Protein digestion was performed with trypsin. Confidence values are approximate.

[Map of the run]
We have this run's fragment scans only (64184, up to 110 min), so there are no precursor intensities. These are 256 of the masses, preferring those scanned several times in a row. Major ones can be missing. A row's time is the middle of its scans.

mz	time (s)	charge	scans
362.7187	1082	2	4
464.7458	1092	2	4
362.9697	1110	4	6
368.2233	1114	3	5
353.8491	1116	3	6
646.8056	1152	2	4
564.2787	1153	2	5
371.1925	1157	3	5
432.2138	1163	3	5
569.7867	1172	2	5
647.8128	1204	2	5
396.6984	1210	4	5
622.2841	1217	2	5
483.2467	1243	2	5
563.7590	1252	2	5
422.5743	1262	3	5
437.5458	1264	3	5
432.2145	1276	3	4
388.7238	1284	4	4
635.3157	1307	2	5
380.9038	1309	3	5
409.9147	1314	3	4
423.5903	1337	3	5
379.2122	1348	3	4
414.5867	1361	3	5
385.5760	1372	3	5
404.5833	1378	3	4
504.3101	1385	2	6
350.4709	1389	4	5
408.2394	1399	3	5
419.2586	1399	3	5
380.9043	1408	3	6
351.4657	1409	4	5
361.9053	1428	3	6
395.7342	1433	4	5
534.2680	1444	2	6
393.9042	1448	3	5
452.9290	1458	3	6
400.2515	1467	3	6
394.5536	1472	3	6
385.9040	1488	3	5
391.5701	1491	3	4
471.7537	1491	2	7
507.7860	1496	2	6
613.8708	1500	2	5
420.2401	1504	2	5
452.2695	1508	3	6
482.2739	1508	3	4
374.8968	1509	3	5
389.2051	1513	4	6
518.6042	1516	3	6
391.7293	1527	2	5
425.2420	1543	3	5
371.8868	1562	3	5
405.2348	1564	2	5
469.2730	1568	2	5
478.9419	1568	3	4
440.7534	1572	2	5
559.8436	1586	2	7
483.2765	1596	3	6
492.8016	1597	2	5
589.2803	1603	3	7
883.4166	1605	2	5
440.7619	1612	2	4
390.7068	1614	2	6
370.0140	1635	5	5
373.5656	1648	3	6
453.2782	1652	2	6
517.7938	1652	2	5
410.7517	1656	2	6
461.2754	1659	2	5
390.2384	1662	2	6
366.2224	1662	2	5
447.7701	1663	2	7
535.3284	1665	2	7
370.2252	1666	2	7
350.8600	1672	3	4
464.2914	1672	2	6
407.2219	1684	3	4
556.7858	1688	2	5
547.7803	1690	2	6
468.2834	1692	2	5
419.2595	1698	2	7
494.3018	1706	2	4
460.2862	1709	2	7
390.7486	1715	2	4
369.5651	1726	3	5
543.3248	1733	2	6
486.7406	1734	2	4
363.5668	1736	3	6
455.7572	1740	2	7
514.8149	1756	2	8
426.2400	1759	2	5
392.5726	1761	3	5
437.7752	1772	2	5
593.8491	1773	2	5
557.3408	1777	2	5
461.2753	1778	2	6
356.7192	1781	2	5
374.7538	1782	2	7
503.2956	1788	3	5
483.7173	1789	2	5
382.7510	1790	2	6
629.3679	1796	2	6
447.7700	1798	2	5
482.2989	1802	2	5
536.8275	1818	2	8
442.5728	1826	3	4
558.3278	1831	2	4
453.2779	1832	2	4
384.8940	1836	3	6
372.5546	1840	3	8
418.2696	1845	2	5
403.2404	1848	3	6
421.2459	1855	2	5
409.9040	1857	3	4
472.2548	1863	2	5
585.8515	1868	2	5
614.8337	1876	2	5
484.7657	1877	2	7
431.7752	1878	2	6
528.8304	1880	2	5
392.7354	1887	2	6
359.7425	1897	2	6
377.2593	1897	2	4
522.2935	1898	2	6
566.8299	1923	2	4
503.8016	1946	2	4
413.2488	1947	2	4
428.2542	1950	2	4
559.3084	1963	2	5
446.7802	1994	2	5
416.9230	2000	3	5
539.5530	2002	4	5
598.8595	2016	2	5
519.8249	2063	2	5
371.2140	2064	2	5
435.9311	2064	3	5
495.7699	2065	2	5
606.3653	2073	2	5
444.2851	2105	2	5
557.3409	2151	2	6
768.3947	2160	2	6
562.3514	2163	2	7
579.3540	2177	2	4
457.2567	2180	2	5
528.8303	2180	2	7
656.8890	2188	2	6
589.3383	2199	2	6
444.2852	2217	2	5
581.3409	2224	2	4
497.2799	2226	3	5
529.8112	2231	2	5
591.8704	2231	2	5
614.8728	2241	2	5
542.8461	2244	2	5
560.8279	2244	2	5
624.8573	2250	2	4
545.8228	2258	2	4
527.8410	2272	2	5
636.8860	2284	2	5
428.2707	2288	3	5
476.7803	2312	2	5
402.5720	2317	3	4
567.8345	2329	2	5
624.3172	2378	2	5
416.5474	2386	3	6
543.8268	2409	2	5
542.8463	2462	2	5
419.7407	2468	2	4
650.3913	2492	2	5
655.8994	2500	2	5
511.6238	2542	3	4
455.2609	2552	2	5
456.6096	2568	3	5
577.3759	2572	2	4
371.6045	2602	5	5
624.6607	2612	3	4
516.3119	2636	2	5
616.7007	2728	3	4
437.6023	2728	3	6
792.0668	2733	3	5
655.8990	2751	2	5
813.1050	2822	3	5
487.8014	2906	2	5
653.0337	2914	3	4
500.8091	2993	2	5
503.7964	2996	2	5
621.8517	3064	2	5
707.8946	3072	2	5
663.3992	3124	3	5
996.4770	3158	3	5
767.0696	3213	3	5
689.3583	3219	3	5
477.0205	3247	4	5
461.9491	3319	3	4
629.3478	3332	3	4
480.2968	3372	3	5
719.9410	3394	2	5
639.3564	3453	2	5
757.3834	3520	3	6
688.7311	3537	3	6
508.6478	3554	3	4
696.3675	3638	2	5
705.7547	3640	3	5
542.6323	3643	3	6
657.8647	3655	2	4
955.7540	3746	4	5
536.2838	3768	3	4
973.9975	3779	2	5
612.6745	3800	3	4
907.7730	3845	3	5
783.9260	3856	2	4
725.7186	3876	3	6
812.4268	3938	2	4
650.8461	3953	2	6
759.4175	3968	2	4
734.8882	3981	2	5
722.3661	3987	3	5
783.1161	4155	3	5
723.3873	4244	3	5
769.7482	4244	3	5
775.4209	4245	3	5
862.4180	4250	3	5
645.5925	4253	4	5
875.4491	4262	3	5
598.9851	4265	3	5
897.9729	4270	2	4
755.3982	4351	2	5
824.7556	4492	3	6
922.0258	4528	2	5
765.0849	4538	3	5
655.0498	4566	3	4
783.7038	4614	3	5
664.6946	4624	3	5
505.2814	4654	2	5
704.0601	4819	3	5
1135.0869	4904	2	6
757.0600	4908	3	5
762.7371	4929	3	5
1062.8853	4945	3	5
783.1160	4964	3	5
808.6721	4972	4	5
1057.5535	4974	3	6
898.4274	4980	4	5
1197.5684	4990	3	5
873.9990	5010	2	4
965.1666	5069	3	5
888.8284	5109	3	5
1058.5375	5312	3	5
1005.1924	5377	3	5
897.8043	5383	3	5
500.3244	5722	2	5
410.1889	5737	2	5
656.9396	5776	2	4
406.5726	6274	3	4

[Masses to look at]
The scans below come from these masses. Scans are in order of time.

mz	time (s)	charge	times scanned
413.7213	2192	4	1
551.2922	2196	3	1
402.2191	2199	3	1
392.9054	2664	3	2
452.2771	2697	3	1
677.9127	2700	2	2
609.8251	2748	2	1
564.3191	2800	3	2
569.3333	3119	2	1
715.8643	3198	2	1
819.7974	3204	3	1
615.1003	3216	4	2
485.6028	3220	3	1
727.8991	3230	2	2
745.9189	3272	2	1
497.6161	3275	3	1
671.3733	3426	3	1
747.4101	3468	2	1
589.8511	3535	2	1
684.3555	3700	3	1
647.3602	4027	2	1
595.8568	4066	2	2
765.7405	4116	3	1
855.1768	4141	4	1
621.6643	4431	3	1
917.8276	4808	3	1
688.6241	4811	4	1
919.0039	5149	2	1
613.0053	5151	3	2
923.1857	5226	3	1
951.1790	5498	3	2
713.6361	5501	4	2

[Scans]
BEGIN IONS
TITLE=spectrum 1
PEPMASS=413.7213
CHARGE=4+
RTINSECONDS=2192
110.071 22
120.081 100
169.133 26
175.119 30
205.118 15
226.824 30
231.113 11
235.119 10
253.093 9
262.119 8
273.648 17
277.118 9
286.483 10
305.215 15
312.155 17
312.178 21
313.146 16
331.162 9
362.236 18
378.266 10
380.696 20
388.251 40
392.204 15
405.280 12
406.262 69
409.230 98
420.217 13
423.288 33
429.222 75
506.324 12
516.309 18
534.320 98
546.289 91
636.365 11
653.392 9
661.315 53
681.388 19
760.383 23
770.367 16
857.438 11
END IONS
Matched peaks:
  175.119 y1
  312.178 y2
  409.230 y3
  205.118 y3++
  546.289 y4
  273.648 y4++
  661.315 y5
  331.162 y5++
  760.383 y6
  380.696 y6++
  857.438 y7
  429.222 y7++
  286.483 y7+++
  406.262 b1
  534.320 b2
  681.388 b3
  392.204 y3-NH3
  420.217 y7-H2O++
  516.309 b2-H2O
  378.266 a1
  506.324 a2
  653.392 a3
  235.119 internal HP
  253.093 internal DH
  262.119 internal FN
  312.155 internal PVD
  110.071 imm H
  120.081 imm F
  305.215 tag ion
First choice: [TMTpro]-TQFNPVDHPHR 0.99

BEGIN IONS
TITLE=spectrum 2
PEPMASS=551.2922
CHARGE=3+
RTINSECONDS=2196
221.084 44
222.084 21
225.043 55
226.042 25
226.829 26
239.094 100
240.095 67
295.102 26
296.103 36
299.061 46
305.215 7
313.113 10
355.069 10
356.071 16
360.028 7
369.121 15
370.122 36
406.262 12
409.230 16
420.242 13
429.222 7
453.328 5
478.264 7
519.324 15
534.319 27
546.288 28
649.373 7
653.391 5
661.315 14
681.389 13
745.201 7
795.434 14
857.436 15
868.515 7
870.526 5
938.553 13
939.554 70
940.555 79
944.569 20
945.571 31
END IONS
Same neutral mass as scan 1, in a different charge state and at about the same time. The peaks in common include scan 1's b1, b2, b3, y3, y4, y5, y7 and y7++.
Matched peaks:
  409.230 y3
  546.288 y4
  661.315 y5
  857.436 y7
  429.222 y7++
  406.262 b1
  534.319 b2
  681.389 b3
  795.434 b4
  653.391 a3
  305.215 tag ion
First choice: [TMTpro]-TQFNPVDHPHR 0.99

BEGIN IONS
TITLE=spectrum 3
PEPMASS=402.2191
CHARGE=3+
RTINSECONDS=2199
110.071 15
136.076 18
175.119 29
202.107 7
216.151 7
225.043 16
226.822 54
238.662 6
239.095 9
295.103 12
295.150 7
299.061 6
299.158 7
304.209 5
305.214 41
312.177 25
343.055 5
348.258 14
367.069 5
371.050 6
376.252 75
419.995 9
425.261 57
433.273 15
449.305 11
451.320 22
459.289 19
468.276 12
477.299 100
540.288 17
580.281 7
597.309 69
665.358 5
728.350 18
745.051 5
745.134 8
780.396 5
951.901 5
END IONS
Matched peaks:
  175.119 y1
  312.177 y2
  425.261 y3
  540.288 y4
  597.309 y5
  299.158 y5++
  728.350 y6
  376.252 b1
  477.299 b2
  665.358 b4
  295.150 y2-NH3
  580.281 y5-NH3
  459.289 b2-H2O
  348.258 a1
  449.305 a2
  110.071 imm H
  305.214 tag ion
First choice: [TMTpro]-ATMGDLHR 0.99

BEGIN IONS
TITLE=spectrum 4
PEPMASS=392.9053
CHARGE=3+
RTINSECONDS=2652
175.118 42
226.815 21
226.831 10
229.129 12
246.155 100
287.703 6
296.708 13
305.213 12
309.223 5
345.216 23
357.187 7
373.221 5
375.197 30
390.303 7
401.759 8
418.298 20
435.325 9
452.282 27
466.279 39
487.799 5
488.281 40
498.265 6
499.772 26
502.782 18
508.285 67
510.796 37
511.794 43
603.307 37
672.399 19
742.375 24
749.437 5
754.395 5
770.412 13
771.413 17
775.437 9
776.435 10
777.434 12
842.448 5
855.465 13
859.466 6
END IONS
Matched peaks:
  175.118 y1
  246.155 y2
  375.197 y3
  488.281 y4
  603.307 y5
  418.298 b1
  287.703 b2++
  345.216 b3++
  401.759 b4++
  466.279 b5++
  229.129 y2-NH3
  357.187 y3-H2O
  742.375 y6-NH3
  672.399 b3-NH3
  390.303 a1
  305.213 tag ion
First choice: [TMTpro]-LRDLEAR 0.99

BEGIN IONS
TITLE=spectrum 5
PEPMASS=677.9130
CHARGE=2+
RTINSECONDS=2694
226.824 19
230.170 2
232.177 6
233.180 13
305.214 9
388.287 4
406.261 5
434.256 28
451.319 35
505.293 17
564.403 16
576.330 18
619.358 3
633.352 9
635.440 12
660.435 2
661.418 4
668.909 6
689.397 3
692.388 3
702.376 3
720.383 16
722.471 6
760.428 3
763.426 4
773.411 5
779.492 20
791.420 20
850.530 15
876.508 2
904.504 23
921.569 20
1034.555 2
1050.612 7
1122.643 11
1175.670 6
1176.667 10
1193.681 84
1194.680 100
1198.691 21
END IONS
Matched peaks:
  451.319 y1
  564.403 y2
  635.440 y3
  722.471 y4
  779.492 y5
  850.530 y6
  921.569 y7
  434.256 b1
  505.293 b2
  576.330 b3
  633.352 b4
  720.383 b5
  791.420 b6
  904.504 b7
  702.376 b5-H2O
  773.411 b6-H2O
  406.261 a1
  692.388 a5
  763.426 a6
  876.508 a7
  668.909 p-H2O++
  305.214 tag ion
First choice: [TMTpro]-EAAGSALK[TMTpro] 0.99

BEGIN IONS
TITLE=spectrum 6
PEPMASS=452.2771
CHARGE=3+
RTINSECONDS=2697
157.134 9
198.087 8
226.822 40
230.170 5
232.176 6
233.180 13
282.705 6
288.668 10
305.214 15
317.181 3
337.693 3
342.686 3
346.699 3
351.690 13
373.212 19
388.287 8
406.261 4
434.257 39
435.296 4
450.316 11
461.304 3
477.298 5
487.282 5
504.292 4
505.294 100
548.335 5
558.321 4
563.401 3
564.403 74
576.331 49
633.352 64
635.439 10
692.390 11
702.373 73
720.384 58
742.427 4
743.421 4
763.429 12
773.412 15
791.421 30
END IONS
The same neutral mass as scan 5, in a different charge state and at about the same time. Recurring here: that scan's b1, b2, b3, b4, b5, b6, y2 and y3.
Matched peaks:
  564.403 y2
  282.705 y2++
  635.439 y3
  434.257 b1
  505.294 b2
  576.331 b3
  633.352 b4
  720.384 b5
  791.421 b6
  487.282 b2-H2O
  558.321 b3-H2O
  702.373 b5-H2O
  773.412 b6-H2O
  406.261 a1
  477.298 a2
  548.335 a3
  692.390 a5
  763.429 a6
  305.214 tag ion
First choice: [TMTpro]-EAAGSALK[TMTpro] 0.99

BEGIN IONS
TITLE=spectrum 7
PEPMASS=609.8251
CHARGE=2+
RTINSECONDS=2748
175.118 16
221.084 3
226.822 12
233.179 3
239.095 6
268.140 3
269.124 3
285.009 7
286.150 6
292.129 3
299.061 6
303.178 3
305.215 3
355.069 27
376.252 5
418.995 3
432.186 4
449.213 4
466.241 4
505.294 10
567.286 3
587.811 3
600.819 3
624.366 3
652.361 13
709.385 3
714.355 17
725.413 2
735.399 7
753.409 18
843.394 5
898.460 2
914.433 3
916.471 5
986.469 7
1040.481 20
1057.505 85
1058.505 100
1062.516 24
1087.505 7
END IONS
Matched peaks:
  175.118 y1
  303.178 y2
  466.241 y3
  567.286 y4
  714.355 y5
  843.394 y6
  376.252 b1
  505.294 b2
  652.361 b3
  753.409 b4
  916.471 b5
  286.150 y2-NH3
  449.213 y3-NH3
  735.399 b4-H2O
  898.460 b5-H2O
  624.366 a3
  725.413 a4
  600.819 p-H2O++
  305.215 tag ion
First choice: [TMTpro]-AEFTYQR 0.99

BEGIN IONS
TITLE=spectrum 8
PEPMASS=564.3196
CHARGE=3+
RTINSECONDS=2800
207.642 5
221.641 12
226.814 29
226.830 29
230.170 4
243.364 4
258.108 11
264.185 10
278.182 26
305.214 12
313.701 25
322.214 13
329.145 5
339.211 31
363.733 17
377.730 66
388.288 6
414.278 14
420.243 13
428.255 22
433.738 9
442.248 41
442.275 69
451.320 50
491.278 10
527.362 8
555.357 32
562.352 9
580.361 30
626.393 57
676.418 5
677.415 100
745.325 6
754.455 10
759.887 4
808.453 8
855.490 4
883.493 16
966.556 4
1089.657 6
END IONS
Matched peaks:
  451.320 y1
  580.361 y2
  677.415 y3
  339.211 y3++
  808.453 y4
  442.275 b1
  221.641 b1++
  555.357 b2
  278.182 b2++
  626.393 b3
  313.701 b3++
  754.455 b4
  377.730 b4++
  883.493 b5
  442.248 b5++
  562.352 y2-H2O
  433.738 b5-NH3++
  414.278 a1
  527.362 a2
  258.108 internal QE
  329.145 internal AQE
  305.214 tag ion
First choice: [TMTpro]-HIAQEMPEK[TMTpro] 0.99

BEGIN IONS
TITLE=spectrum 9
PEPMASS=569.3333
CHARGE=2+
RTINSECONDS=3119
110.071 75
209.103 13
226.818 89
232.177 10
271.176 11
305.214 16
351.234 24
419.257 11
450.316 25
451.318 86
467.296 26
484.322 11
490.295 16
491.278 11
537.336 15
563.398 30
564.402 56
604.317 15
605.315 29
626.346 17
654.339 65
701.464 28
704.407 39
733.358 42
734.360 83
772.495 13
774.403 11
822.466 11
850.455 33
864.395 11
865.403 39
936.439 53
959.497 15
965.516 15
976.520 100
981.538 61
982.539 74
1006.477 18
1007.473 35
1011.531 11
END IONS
Matched peaks:
  484.322 y4
  704.407 y6
  491.278 b2
  654.339 b3
  850.455 b5
  271.176 y2-NH3
  467.296 y4-NH3
  626.346 a3
  822.466 a5
  305.214 tag ion
First choice: [TMTpro]-EGYPVLR 0.70
Likely interfering peptide: [TMTpro]-NADEMAAHLK[TMTpro] [z=3] - y1 451.318, b2 490.295, y2 564.402, b3 605.315, y3 701.464, b4 734.360, y4 772.495, b5 865.403, b6 936.439, b7 1007.473

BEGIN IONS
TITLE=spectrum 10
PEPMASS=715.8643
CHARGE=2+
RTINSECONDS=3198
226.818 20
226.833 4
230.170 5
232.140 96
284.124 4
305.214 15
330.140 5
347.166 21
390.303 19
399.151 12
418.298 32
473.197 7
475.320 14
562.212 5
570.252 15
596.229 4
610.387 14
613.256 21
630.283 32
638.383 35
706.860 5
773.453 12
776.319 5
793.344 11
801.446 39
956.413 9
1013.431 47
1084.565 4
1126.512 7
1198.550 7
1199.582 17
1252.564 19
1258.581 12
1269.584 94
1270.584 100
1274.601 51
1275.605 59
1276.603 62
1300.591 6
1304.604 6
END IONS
Matched peaks:
  232.140 y2
  347.166 y3
  630.283 y6
  793.344 y7
  956.413 y8
  1013.431 y9
  418.298 b1
  475.320 b2
  638.383 b3
  801.446 b4
  1084.565 b7
  1199.582 b8
  330.140 y3-NH3
  613.256 y6-NH3
  776.319 y7-NH3
  390.303 a1
  610.387 a3
  773.453 a4
  706.860 p-H2O++
  284.124 internal PGE
  399.151 internal PGED
  305.214 tag ion
First choice: [TMTpro]-IGYYPGEDGR 0.99

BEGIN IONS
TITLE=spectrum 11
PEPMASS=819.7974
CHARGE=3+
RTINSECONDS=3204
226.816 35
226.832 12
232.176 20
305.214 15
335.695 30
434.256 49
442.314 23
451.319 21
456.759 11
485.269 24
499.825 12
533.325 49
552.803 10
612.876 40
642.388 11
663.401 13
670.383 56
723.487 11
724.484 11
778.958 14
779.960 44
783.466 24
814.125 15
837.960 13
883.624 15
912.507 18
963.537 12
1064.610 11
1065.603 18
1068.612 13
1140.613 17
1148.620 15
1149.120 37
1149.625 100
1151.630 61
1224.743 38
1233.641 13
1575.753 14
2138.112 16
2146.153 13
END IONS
Matched peaks:
  451.319 y1
  883.624 y2
  442.314 y2++
  499.825 y3++
  1224.743 y5
  612.876 y5++
  663.401 y6++
  837.960 y9++
  434.256 b1
  533.325 b2
  670.383 b3
  335.695 b3++
  783.466 b4
  912.507 b5
  456.759 b5++
  485.269 b6++
  1233.641 b8
  642.388 a3
  814.125 p-NH3+++
  305.214 tag ion
First choice: [TMTpro]-EVHIEGYTPEDK[TMTpro]K[TMTpro] 0.99

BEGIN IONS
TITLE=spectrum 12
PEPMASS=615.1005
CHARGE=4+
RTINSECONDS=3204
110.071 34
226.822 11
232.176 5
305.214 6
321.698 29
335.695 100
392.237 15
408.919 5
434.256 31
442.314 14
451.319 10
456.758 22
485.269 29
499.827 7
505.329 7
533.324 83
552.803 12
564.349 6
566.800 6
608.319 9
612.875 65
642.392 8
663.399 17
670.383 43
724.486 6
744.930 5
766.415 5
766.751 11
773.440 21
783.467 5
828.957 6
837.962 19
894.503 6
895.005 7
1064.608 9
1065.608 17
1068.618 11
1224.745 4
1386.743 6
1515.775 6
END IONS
Same neutral mass as scan 11, at another charge and at about the same time. The peaks in common include scan 11's b6++, y1, y2++, y3++, y5, y5++, y6++ and y9++.
Matched peaks:
  451.319 y1
  442.314 y2++
  499.827 y3++
  564.349 y4++
  1224.745 y5
  612.875 y5++
  408.919 y5+++
  663.399 y6++
  744.930 y7++
  773.440 y8++
  837.962 y9++
  894.503 y10++
  434.256 b1
  533.324 b2
  670.383 b3
  335.695 b3++
  783.467 b4
  392.237 b4++
  456.758 b5++
  485.269 b6++
  566.800 b7++
  828.957 y9-H2O++
  608.319 b8-H2O++
  505.329 a2
  642.392 a3
  110.071 imm H
  305.214 tag ion
  895.005 y10++ 13C
First choice: [TMTpro]-EVHIEGYTPEDK[TMTpro]K[TMTpro] 0.99

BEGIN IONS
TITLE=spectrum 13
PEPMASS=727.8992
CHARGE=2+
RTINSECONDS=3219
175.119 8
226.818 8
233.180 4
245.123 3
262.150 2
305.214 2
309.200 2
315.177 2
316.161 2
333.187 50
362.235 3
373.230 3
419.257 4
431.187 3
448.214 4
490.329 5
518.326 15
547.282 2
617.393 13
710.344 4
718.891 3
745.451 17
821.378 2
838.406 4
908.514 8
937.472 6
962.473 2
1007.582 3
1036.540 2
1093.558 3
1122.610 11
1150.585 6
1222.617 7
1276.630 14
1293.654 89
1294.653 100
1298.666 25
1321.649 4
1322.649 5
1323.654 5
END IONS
Matched peaks:
  175.119 y1
  262.150 y2
  333.187 y3
  448.214 y4
  547.282 y5
  710.344 y6
  838.406 y7
  937.472 y8
  1036.540 y9
  1093.558 y10
  362.235 b1
  419.257 b2
  518.326 b3
  617.393 b4
  745.451 b5
  908.514 b6
  1007.582 b7
  1122.610 b8
  245.123 y2-NH3
  315.177 y3-H2O
  316.161 y3-NH3
  431.187 y4-NH3
  821.378 y7-NH3
  490.329 a3
  718.891 p-H2O++
  305.214 tag ion
First choice: [TMTpro]-GGVVQYVDASR 0.99

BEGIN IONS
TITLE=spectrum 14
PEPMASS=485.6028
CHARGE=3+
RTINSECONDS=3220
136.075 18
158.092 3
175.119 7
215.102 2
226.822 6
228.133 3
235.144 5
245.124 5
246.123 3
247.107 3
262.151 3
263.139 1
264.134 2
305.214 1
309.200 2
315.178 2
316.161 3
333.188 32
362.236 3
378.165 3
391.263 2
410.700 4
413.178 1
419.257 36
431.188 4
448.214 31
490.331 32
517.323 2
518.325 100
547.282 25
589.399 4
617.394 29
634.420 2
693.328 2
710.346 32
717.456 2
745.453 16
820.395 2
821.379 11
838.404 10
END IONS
Same neutral mass as scan 13, in a different charge state and at about the same time. Recurring here: scan 13's b5, y1, y2, y3, y4, y5, y6 and y7.
Matched peaks:
  175.119 y1
  262.151 y2
  333.188 y3
  448.214 y4
  547.282 y5
  710.346 y6
  838.404 y7
  362.236 b1
  419.257 b2
  518.325 b3
  617.394 b4
  745.453 b5
  158.092 y1-NH3
  245.124 y2-NH3
  315.178 y3-H2O
  316.161 y3-NH3
  431.188 y4-NH3
  820.395 y7-H2O
  821.379 y7-NH3
  410.700 y7-H2O++
  391.263 a2
  490.331 a3
  589.399 a4
  717.456 a5
  215.102 internal VD
  228.133 internal VQ
  235.144 internal YV-CO
  263.139 internal YV
  378.165 internal YVD
  136.075 imm Y
  305.214 tag ion
First choice: [TMTpro]-GGVVQYVDASR 0.99

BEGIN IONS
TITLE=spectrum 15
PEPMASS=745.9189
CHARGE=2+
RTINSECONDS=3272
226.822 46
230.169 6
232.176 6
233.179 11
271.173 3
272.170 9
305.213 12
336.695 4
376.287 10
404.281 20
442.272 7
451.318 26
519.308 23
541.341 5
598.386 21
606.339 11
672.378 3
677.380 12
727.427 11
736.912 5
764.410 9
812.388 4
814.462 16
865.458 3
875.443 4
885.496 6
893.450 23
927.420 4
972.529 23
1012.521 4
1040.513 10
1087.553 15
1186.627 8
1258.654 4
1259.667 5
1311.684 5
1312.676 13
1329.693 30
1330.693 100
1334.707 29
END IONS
Matched peaks:
  451.318 y1
  598.386 y2
  727.427 y3
  814.462 y4
  885.496 y5
  972.529 y6
  1087.553 y7
  404.281 b1
  519.308 b2
  606.339 b3
  677.380 b4
  764.410 b5
  893.450 b6
  1040.513 b7
  875.443 b6-H2O
  376.287 a1
  865.458 a6
  1012.521 a7
  736.912 p-H2O++
  305.213 tag ion
First choice: [TMTpro]-VDSASEFK[TMTpro] 0.99

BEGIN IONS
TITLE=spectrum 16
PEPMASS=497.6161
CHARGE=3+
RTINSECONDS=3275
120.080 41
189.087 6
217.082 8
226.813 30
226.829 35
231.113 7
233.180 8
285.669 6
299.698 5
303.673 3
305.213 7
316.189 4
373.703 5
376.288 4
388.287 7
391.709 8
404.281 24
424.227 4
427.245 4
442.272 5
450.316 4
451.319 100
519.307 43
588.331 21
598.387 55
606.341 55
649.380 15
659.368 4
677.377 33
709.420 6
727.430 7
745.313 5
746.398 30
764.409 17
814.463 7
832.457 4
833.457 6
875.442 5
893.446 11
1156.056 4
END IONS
The same neutral mass as scan 15, at another charge and at about the same time. Recurring here: scan 15's b3, b4, b5, b6, y1, y2, y3 and y4.
Matched peaks:
  451.319 y1
  598.387 y2
  299.698 y2++
  727.430 y3
  814.463 y4
  404.281 b1
  519.307 b2
  606.341 b3
  677.377 b4
  764.409 b5
  893.446 b6
  709.420 y3-H2O
  588.331 b3-H2O
  659.368 b4-H2O
  746.398 b5-H2O
  875.442 b6-H2O
  376.288 a1
  649.380 a4
  189.087 internal SE-CO
  217.082 internal SE
  120.080 imm F
  305.213 tag ion
First choice: [TMTpro]-VDSASEFK[TMTpro] 0.99

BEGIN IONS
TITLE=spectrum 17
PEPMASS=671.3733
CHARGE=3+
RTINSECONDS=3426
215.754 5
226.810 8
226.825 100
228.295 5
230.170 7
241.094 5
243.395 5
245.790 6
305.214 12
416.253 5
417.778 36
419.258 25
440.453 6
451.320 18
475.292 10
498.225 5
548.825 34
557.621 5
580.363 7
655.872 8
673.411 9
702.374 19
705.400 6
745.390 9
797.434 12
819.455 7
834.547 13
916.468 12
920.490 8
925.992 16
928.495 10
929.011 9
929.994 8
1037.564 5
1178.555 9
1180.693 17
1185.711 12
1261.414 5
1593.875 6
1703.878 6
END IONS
Matched peaks:
  834.547 y4
  417.778 y4++
  475.292 y5++
  548.825 y6++
  655.872 y8++
  797.434 y11++
  419.258 b1
  702.374 b4
  916.468 b6
  1178.555 b8
  305.214 tag ion
First choice: [TMTpro]-NPADVDFN[Deamidated]NLK[TMTpro]R 0.80

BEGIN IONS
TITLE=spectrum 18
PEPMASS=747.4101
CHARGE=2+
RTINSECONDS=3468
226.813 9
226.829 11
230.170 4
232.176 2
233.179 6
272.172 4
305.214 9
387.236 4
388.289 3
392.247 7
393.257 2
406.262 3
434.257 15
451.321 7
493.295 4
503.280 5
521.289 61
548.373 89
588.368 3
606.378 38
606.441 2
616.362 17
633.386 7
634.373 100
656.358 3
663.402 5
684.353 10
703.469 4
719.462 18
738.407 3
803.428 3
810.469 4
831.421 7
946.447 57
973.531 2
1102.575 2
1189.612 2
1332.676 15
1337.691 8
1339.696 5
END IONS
Matched peaks:
  451.321 y1
  548.373 y2
  663.402 y3
  810.469 y4
  973.531 y5
  1102.575 y6
  392.247 b1
  521.289 b2
  684.353 b3
  831.421 b4
  946.447 b5
  503.280 b2-H2O
  493.295 a2
  656.358 a3
  803.428 a4
  738.407 p-H2O++
  305.214 tag ion
First choice: [TMTpro]-SEYFDPK[TMTpro] 0.99

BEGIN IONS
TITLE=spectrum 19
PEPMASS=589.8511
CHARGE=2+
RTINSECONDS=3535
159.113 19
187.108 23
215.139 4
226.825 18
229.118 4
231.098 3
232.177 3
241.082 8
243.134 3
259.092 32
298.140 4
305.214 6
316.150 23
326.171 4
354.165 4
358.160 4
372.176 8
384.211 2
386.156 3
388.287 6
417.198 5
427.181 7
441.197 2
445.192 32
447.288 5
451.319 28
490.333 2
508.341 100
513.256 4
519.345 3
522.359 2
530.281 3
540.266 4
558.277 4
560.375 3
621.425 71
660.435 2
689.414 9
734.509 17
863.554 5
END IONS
Matched peaks:
  451.319 y1
  508.341 y2
  621.425 y3
  734.509 y4
  863.554 y5
  187.108 b2
  316.150 b3
  445.192 b4
  558.277 b5
  490.333 y2-H2O
  298.140 b3-H2O
  427.181 b4-H2O
  540.266 b5-H2O
  159.113 a2
  417.198 a4
  530.281 a5
  215.139 internal EI-CO
  229.118 internal VE
  231.098 internal EE-CO
  241.082 internal EE-H2O
  243.134 internal EI
  259.092 internal EE
  354.165 internal EEI-H2O
  358.160 internal VEE
  372.176 internal EEI
  305.214 tag ion
First choice: SVEEILGK[TMTpro] 0.99

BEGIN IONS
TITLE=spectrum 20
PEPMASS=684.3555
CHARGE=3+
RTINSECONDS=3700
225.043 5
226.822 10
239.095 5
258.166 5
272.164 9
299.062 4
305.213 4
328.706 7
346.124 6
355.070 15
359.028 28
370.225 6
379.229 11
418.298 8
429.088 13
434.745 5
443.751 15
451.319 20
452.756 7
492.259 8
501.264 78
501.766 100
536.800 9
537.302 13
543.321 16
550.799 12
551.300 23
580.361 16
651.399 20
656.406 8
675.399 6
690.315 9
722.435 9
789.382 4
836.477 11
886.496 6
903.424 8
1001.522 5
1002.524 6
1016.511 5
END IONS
Matched peaks:
  690.315 y7
  789.382 y8
  903.424 y9
  1016.511 y10
  418.298 b1
  675.399 b3
  886.496 b5-H2O
  305.213 tag ion
First choice: [TMTpro]-IQEQTMLNVADNSGAR 0.90
Likely interfering peptide: [TMTpro]-THLTEDVINAAEK[TMTpro] [z=3] - y1 451.319, b2 543.321, y2 580.361, y3 651.399, b3 656.406, y4 722.435, y5 836.477, b6 1001.522

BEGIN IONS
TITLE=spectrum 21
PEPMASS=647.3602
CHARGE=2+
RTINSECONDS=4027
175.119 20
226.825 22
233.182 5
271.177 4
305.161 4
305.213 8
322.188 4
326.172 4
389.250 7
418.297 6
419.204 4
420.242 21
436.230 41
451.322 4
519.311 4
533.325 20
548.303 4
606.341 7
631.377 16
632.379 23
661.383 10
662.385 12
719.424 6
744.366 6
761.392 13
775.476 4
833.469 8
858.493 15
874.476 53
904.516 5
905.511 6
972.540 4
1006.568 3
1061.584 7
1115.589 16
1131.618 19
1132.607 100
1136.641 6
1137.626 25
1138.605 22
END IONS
Matched peaks:
  175.119 y1
  322.188 y2
  436.230 y3
  761.392 y6
  874.476 y7
  420.242 b1
  533.325 b2
  858.493 b5
  972.540 b6
  305.161 y2-NH3
  419.204 y3-NH3
  744.366 y6-NH3
  326.172 internal PLD
  305.213 tag ion
First choice: [TMTpro]-DIPLDNFR 0.98

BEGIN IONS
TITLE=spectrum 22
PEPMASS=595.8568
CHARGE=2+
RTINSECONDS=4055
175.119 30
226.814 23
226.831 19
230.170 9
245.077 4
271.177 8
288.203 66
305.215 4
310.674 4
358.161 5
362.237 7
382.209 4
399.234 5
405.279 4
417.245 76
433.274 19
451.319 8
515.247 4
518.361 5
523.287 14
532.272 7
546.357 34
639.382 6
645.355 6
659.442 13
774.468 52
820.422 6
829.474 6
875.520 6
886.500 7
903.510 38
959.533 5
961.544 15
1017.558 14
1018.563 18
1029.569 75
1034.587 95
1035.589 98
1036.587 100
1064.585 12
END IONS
Matched peaks:
  175.119 y1
  288.203 y2
  417.245 y3
  532.272 y4
  645.355 y5
  829.474 y7
  362.237 b1
  433.274 b2
  546.357 b3
  659.442 b4
  774.468 b5
  903.510 b6
  271.177 y2-NH3
  399.234 y3-H2O
  515.247 y4-NH3
  405.279 a2
  518.361 a3
  875.520 a6
  245.077 internal DE
  358.161 internal LDE
  305.215 tag ion
First choice: [TMTpro]-GAILDELR 0.99

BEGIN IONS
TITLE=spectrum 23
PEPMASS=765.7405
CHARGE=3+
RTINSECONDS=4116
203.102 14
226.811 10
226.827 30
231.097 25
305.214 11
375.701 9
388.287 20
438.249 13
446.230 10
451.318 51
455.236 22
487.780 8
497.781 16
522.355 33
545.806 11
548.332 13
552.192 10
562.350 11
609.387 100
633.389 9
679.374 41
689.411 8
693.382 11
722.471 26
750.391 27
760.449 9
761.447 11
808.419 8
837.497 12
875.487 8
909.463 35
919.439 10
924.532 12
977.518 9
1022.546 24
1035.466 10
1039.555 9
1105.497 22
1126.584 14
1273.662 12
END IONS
Matched peaks:
  451.318 y1
  522.355 y2
  609.387 y3
  722.471 y4
  837.497 y5
  924.532 y6
  1039.555 y7
  1126.584 y8
  1273.662 y9
  231.097 b2
  909.463 b5
  455.236 b5++
  1022.546 b6
  446.230 b5-H2O++
  203.102 a2
  548.332 internal K[TMTpro]D
  679.374 internal MK[TMTpro]D
  808.419 internal EMK[TMTpro]D
  305.214 tag ion
First choice: TEMK[TMTpro]DIFSDSDISAK[TMTpro] 0.99

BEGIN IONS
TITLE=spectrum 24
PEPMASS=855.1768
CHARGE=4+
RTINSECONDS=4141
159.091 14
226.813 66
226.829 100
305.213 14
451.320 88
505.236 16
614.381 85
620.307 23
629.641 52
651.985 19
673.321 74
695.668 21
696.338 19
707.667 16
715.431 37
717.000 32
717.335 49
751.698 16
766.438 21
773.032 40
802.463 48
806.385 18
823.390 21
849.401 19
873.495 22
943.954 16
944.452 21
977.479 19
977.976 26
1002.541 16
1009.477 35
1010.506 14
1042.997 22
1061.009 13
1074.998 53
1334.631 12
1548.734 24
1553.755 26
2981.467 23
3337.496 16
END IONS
Matched peaks:
  451.320 y1
  614.381 y2
  715.431 y3
  802.463 y4
  873.495 y5
  1002.541 y6
  977.479 y14++
  823.390 b4
  1009.477 b5
  943.954 b12++
  629.641 b12+++
  673.321 b13+++
  1074.998 b14++
  717.000 b14+++
  773.032 b16+++
  159.091 imm W
  305.213 tag ion
  717.335 b14+++ 13C
  944.452 b12++ 13C
  977.976 y14++ 13C
First choice: [TMTpro]-QM[Oxidation]DQWVELNRHEMMPAVEASTYK[TMTpro] 0.99

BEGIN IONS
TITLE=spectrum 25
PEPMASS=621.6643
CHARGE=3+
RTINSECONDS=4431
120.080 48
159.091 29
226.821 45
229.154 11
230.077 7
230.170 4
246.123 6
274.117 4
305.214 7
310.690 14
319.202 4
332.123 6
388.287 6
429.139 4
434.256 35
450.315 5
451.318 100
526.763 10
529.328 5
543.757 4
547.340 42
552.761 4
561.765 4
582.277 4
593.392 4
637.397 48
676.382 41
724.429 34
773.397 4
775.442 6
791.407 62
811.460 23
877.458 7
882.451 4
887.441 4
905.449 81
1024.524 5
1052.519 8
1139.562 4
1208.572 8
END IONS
Matched peaks:
  451.318 y1
  637.397 y2
  319.202 y2++
  724.429 y3
  811.460 y4
  434.256 b1
  547.340 b2
  676.382 b3
  791.407 b4
  905.449 b5
  1052.519 b6
  310.690 y2-NH3++
  529.328 b2-H2O
  773.397 b4-H2O
  887.441 b5-H2O
  1208.572 b8-H2O
  877.458 a5
  1024.524 a6
  230.077 internal DN
  246.123 internal SW-CO
  274.117 internal SW
  120.080 imm F
  159.091 imm W
  305.214 tag ion
First choice: [TMTpro]-ELEDNFSSWK[TMTpro] 0.99

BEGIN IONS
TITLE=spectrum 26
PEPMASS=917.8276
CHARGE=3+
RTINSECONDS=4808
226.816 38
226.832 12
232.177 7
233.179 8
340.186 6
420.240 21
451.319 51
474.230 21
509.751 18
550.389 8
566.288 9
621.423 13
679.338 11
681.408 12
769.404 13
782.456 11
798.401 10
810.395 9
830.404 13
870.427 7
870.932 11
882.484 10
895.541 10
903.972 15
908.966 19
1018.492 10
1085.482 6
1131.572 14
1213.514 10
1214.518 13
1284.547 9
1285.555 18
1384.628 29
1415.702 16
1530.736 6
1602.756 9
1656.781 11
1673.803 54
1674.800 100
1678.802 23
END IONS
Matched peaks:
  451.319 y1
  681.408 y3
  782.456 y4
  895.541 y5
  810.395 b4
  474.230 b5++
  1018.492 b6
  509.751 b6++
  1131.572 b7
  566.288 b7++
  679.338 b9++
  870.427 b13-H2O++
  340.186 internal LPE
  870.932 b13-H2O++ 13C
First choice: [TMTpro]-FQDDHALPELDATVLTTEK[TMTpro] 0.99

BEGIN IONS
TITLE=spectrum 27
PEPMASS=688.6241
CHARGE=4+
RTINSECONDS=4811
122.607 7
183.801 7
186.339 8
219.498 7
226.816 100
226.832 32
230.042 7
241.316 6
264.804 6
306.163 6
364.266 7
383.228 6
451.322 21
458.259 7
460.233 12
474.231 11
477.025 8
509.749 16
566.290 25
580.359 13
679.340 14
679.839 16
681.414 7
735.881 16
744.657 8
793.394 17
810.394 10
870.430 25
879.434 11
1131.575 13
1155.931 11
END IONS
Same neutral mass as scan 26, in a different charge state and at about the same time. Recurring here: that scan's b4, b5++, b6++, b7, b7++, b9++, y1 and y3.
Matched peaks:
  451.322 y1
  580.359 y2
  681.414 y3
  810.394 b4
  474.231 b5++
  509.749 b6++
  1131.575 b7
  566.290 b7++
  679.340 b9++
  735.881 b10++
  793.394 b11++
  879.434 b13++
  870.430 b13-H2O++
  679.839 b9++ 13C
First choice: [TMTpro]-FQDDHALPELDATVLTTEK[TMTpro] 0.99

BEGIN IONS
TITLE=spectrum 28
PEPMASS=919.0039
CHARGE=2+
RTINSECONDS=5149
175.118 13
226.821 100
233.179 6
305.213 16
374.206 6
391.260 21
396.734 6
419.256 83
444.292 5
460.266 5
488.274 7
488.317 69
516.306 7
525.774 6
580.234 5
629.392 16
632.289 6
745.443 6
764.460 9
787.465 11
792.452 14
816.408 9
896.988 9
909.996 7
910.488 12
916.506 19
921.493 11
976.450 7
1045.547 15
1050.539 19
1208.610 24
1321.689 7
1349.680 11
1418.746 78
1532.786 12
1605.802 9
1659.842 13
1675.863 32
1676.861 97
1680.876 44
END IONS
Matched peaks:
  175.118 y1
  488.317 y4
  787.465 y7
  916.506 y8
  1045.547 y9
  1208.610 y10
  1321.689 y11
  1418.746 y12
  419.256 b1
  516.306 b2
  629.392 b3
  792.452 b4
  921.493 b5
  1050.539 b6
  1349.680 b9
  1532.786 b11-NH3
  391.260 a1
  764.460 a4
  909.996 p-H2O++
  910.488 p-NH3++
  374.206 internal PLY
  632.289 internal PLYEE
  305.213 tag ion
First choice: [TMTpro]-NPLYEEIADVTIR 0.99

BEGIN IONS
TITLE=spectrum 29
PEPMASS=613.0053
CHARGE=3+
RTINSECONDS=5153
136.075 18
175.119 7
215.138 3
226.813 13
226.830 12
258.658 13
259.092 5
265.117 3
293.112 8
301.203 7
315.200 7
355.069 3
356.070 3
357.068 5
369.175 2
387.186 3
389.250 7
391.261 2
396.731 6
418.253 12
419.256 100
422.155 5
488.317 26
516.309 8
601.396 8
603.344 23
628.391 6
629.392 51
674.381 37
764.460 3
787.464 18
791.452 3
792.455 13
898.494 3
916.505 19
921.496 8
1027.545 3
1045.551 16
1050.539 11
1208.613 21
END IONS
Same neutral mass as scan 28, in a different charge state and at about the same time. Shared peaks include that scan's b5, b6, y1, y4, y7, y8, y9 and y10.
Matched peaks:
  175.119 y1
  389.250 y3
  488.317 y4
  603.344 y5
  674.381 y6
  787.464 y7
  916.505 y8
  1045.551 y9
  1208.613 y10
  419.256 b1
  516.309 b2
  629.392 b3
  792.455 b4
  921.496 b5
  1050.539 b6
  898.494 y8-H2O
  1027.545 y9-H2O
  391.261 a1
  601.396 a3
  764.460 a4
  215.138 internal TI
  259.092 internal EE
  265.117 internal YE-CO
  293.112 internal YE
  387.186 internal ADVT
  422.155 internal YEE
  136.075 imm Y
First choice: [TMTpro]-NPLYEEIADVTIR 0.99

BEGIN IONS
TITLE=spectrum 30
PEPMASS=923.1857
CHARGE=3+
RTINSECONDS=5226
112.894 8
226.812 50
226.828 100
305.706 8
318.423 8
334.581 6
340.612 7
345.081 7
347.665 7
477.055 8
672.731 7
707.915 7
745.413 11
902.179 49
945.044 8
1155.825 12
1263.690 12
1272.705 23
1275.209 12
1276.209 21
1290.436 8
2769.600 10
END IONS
Matched peaks: none
First choice: no reliable match

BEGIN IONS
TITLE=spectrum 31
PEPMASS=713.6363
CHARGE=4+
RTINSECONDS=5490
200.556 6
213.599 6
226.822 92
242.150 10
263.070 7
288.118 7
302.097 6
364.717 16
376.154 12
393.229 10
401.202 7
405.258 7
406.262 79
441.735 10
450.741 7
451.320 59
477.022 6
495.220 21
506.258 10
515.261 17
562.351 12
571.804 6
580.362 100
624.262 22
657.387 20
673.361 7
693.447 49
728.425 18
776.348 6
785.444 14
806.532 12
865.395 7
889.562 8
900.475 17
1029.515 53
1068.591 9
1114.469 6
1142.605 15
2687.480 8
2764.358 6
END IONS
Matched peaks:
  451.320 y1
  580.362 y2
  693.447 y3
  806.532 y4
  1068.591 y6
  406.262 b1
  657.387 b4
  728.425 b5
  785.444 b6
  900.475 b7
  1029.515 b8
  1142.605 b9
  562.351 y2-H2O
  889.562 y5-CH4SO
  242.150 internal IQ
  263.070 internal DM[Oxidation]
  288.118 internal TDA
  302.097 internal GDE
  376.154 internal IDM[Oxidation]
  401.202 internal LTDA
  495.220 internal PPGAGD
First choice: [TMTpro]-TPPGAGDEIQLTDAIDM[Oxidation]LIEK[TMTpro] 0.99

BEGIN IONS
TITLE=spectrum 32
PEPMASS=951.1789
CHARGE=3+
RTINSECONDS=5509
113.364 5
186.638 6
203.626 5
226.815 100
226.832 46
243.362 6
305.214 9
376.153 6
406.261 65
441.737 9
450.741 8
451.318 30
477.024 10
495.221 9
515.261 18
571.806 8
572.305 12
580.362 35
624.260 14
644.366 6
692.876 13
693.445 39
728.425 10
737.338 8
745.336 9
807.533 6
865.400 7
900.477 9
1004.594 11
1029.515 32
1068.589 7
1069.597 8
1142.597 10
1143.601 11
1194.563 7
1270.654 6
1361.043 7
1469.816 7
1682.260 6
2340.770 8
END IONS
Same neutral mass as scan 31, at another charge and at about the same time. Recurring here: scan 31's b5, b7, b8, b9, y1, y2, y3 and y6.
Matched peaks:
  451.318 y1
  580.362 y2
  693.445 y3
  1068.589 y6
  406.261 b1
  728.425 b5
  900.477 b7
  1029.515 b8
  1142.597 b9
  1270.654 b10
  1004.594 y6-CH4SO
  376.153 internal IDM[Oxidation]
  495.221 internal PPGAGD
  305.214 tag ion
  1069.597 y6 13C
  1143.601 b9 13C
First choice: [TMTpro]-TPPGAGDEIQLTDAIDM[Oxidation]LIEK[TMTpro] 0.99

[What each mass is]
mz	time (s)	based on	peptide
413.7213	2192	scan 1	[TMTpro]-TQFNPVDHPHR
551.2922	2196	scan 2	[TMTpro]-TQFNPVDHPHR
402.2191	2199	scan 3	[TMTpro]-ATMGDLHR
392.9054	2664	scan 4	[TMTpro]-LRDLEAR
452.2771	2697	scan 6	[TMTpro]-EAAGSALK[TMTpro]
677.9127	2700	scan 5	[TMTpro]-EAAGSALK[TMTpro]
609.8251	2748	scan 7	[TMTpro]-AEFTYQR
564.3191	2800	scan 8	[TMTpro]-HIAQEMPEK[TMTpro]
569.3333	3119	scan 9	[TMTpro]-EGYPVLR (uncertain)
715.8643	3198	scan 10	[TMTpro]-IGYYPGEDGR
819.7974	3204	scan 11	[TMTpro]-EVHIEGYTPEDK[TMTpro]K[TMTpro]
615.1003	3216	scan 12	[TMTpro]-EVHIEGYTPEDK[TMTpro]K[TMTpro]
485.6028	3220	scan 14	[TMTpro]-GGVVQYVDASR
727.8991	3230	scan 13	[TMTpro]-GGVVQYVDASR
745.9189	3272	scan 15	[TMTpro]-VDSASEFK[TMTpro]
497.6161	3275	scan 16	[TMTpro]-VDSASEFK[TMTpro]
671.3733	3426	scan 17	[TMTpro]-NPADVDFN[Deamidated]NLK[TMTpro]R (uncertain)
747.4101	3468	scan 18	[TMTpro]-SEYFDPK[TMTpro]
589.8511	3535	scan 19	SVEEILGK[TMTpro]
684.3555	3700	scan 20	[TMTpro]-IQEQTMLNVADNSGAR
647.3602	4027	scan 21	[TMTpro]-DIPLDNFR
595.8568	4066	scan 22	[TMTpro]-GAILDELR
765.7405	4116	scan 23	TEMK[TMTpro]DIFSDSDISAK[TMTpro]
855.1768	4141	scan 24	[TMTpro]-QM[Oxidation]DQWVELNRHEMMPAVEASTYK[TMTpro]
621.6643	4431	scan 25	[TMTpro]-ELEDNFSSWK[TMTpro]
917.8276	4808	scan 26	[TMTpro]-FQDDHALPELDATVLTTEK[TMTpro]
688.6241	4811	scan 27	[TMTpro]-FQDDHALPELDATVLTTEK[TMTpro]
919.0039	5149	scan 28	[TMTpro]-NPLYEEIADVTIR
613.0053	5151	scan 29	[TMTpro]-NPLYEEIADVTIR
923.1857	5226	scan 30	unknown
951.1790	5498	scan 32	[TMTpro]-TPPGAGDEIQLTDAIDM[Oxidation]LIEK[TMTpro]
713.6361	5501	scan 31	[TMTpro]-TPPGAGDEIQLTDAIDM[Oxidation]LIEK[TMTpro]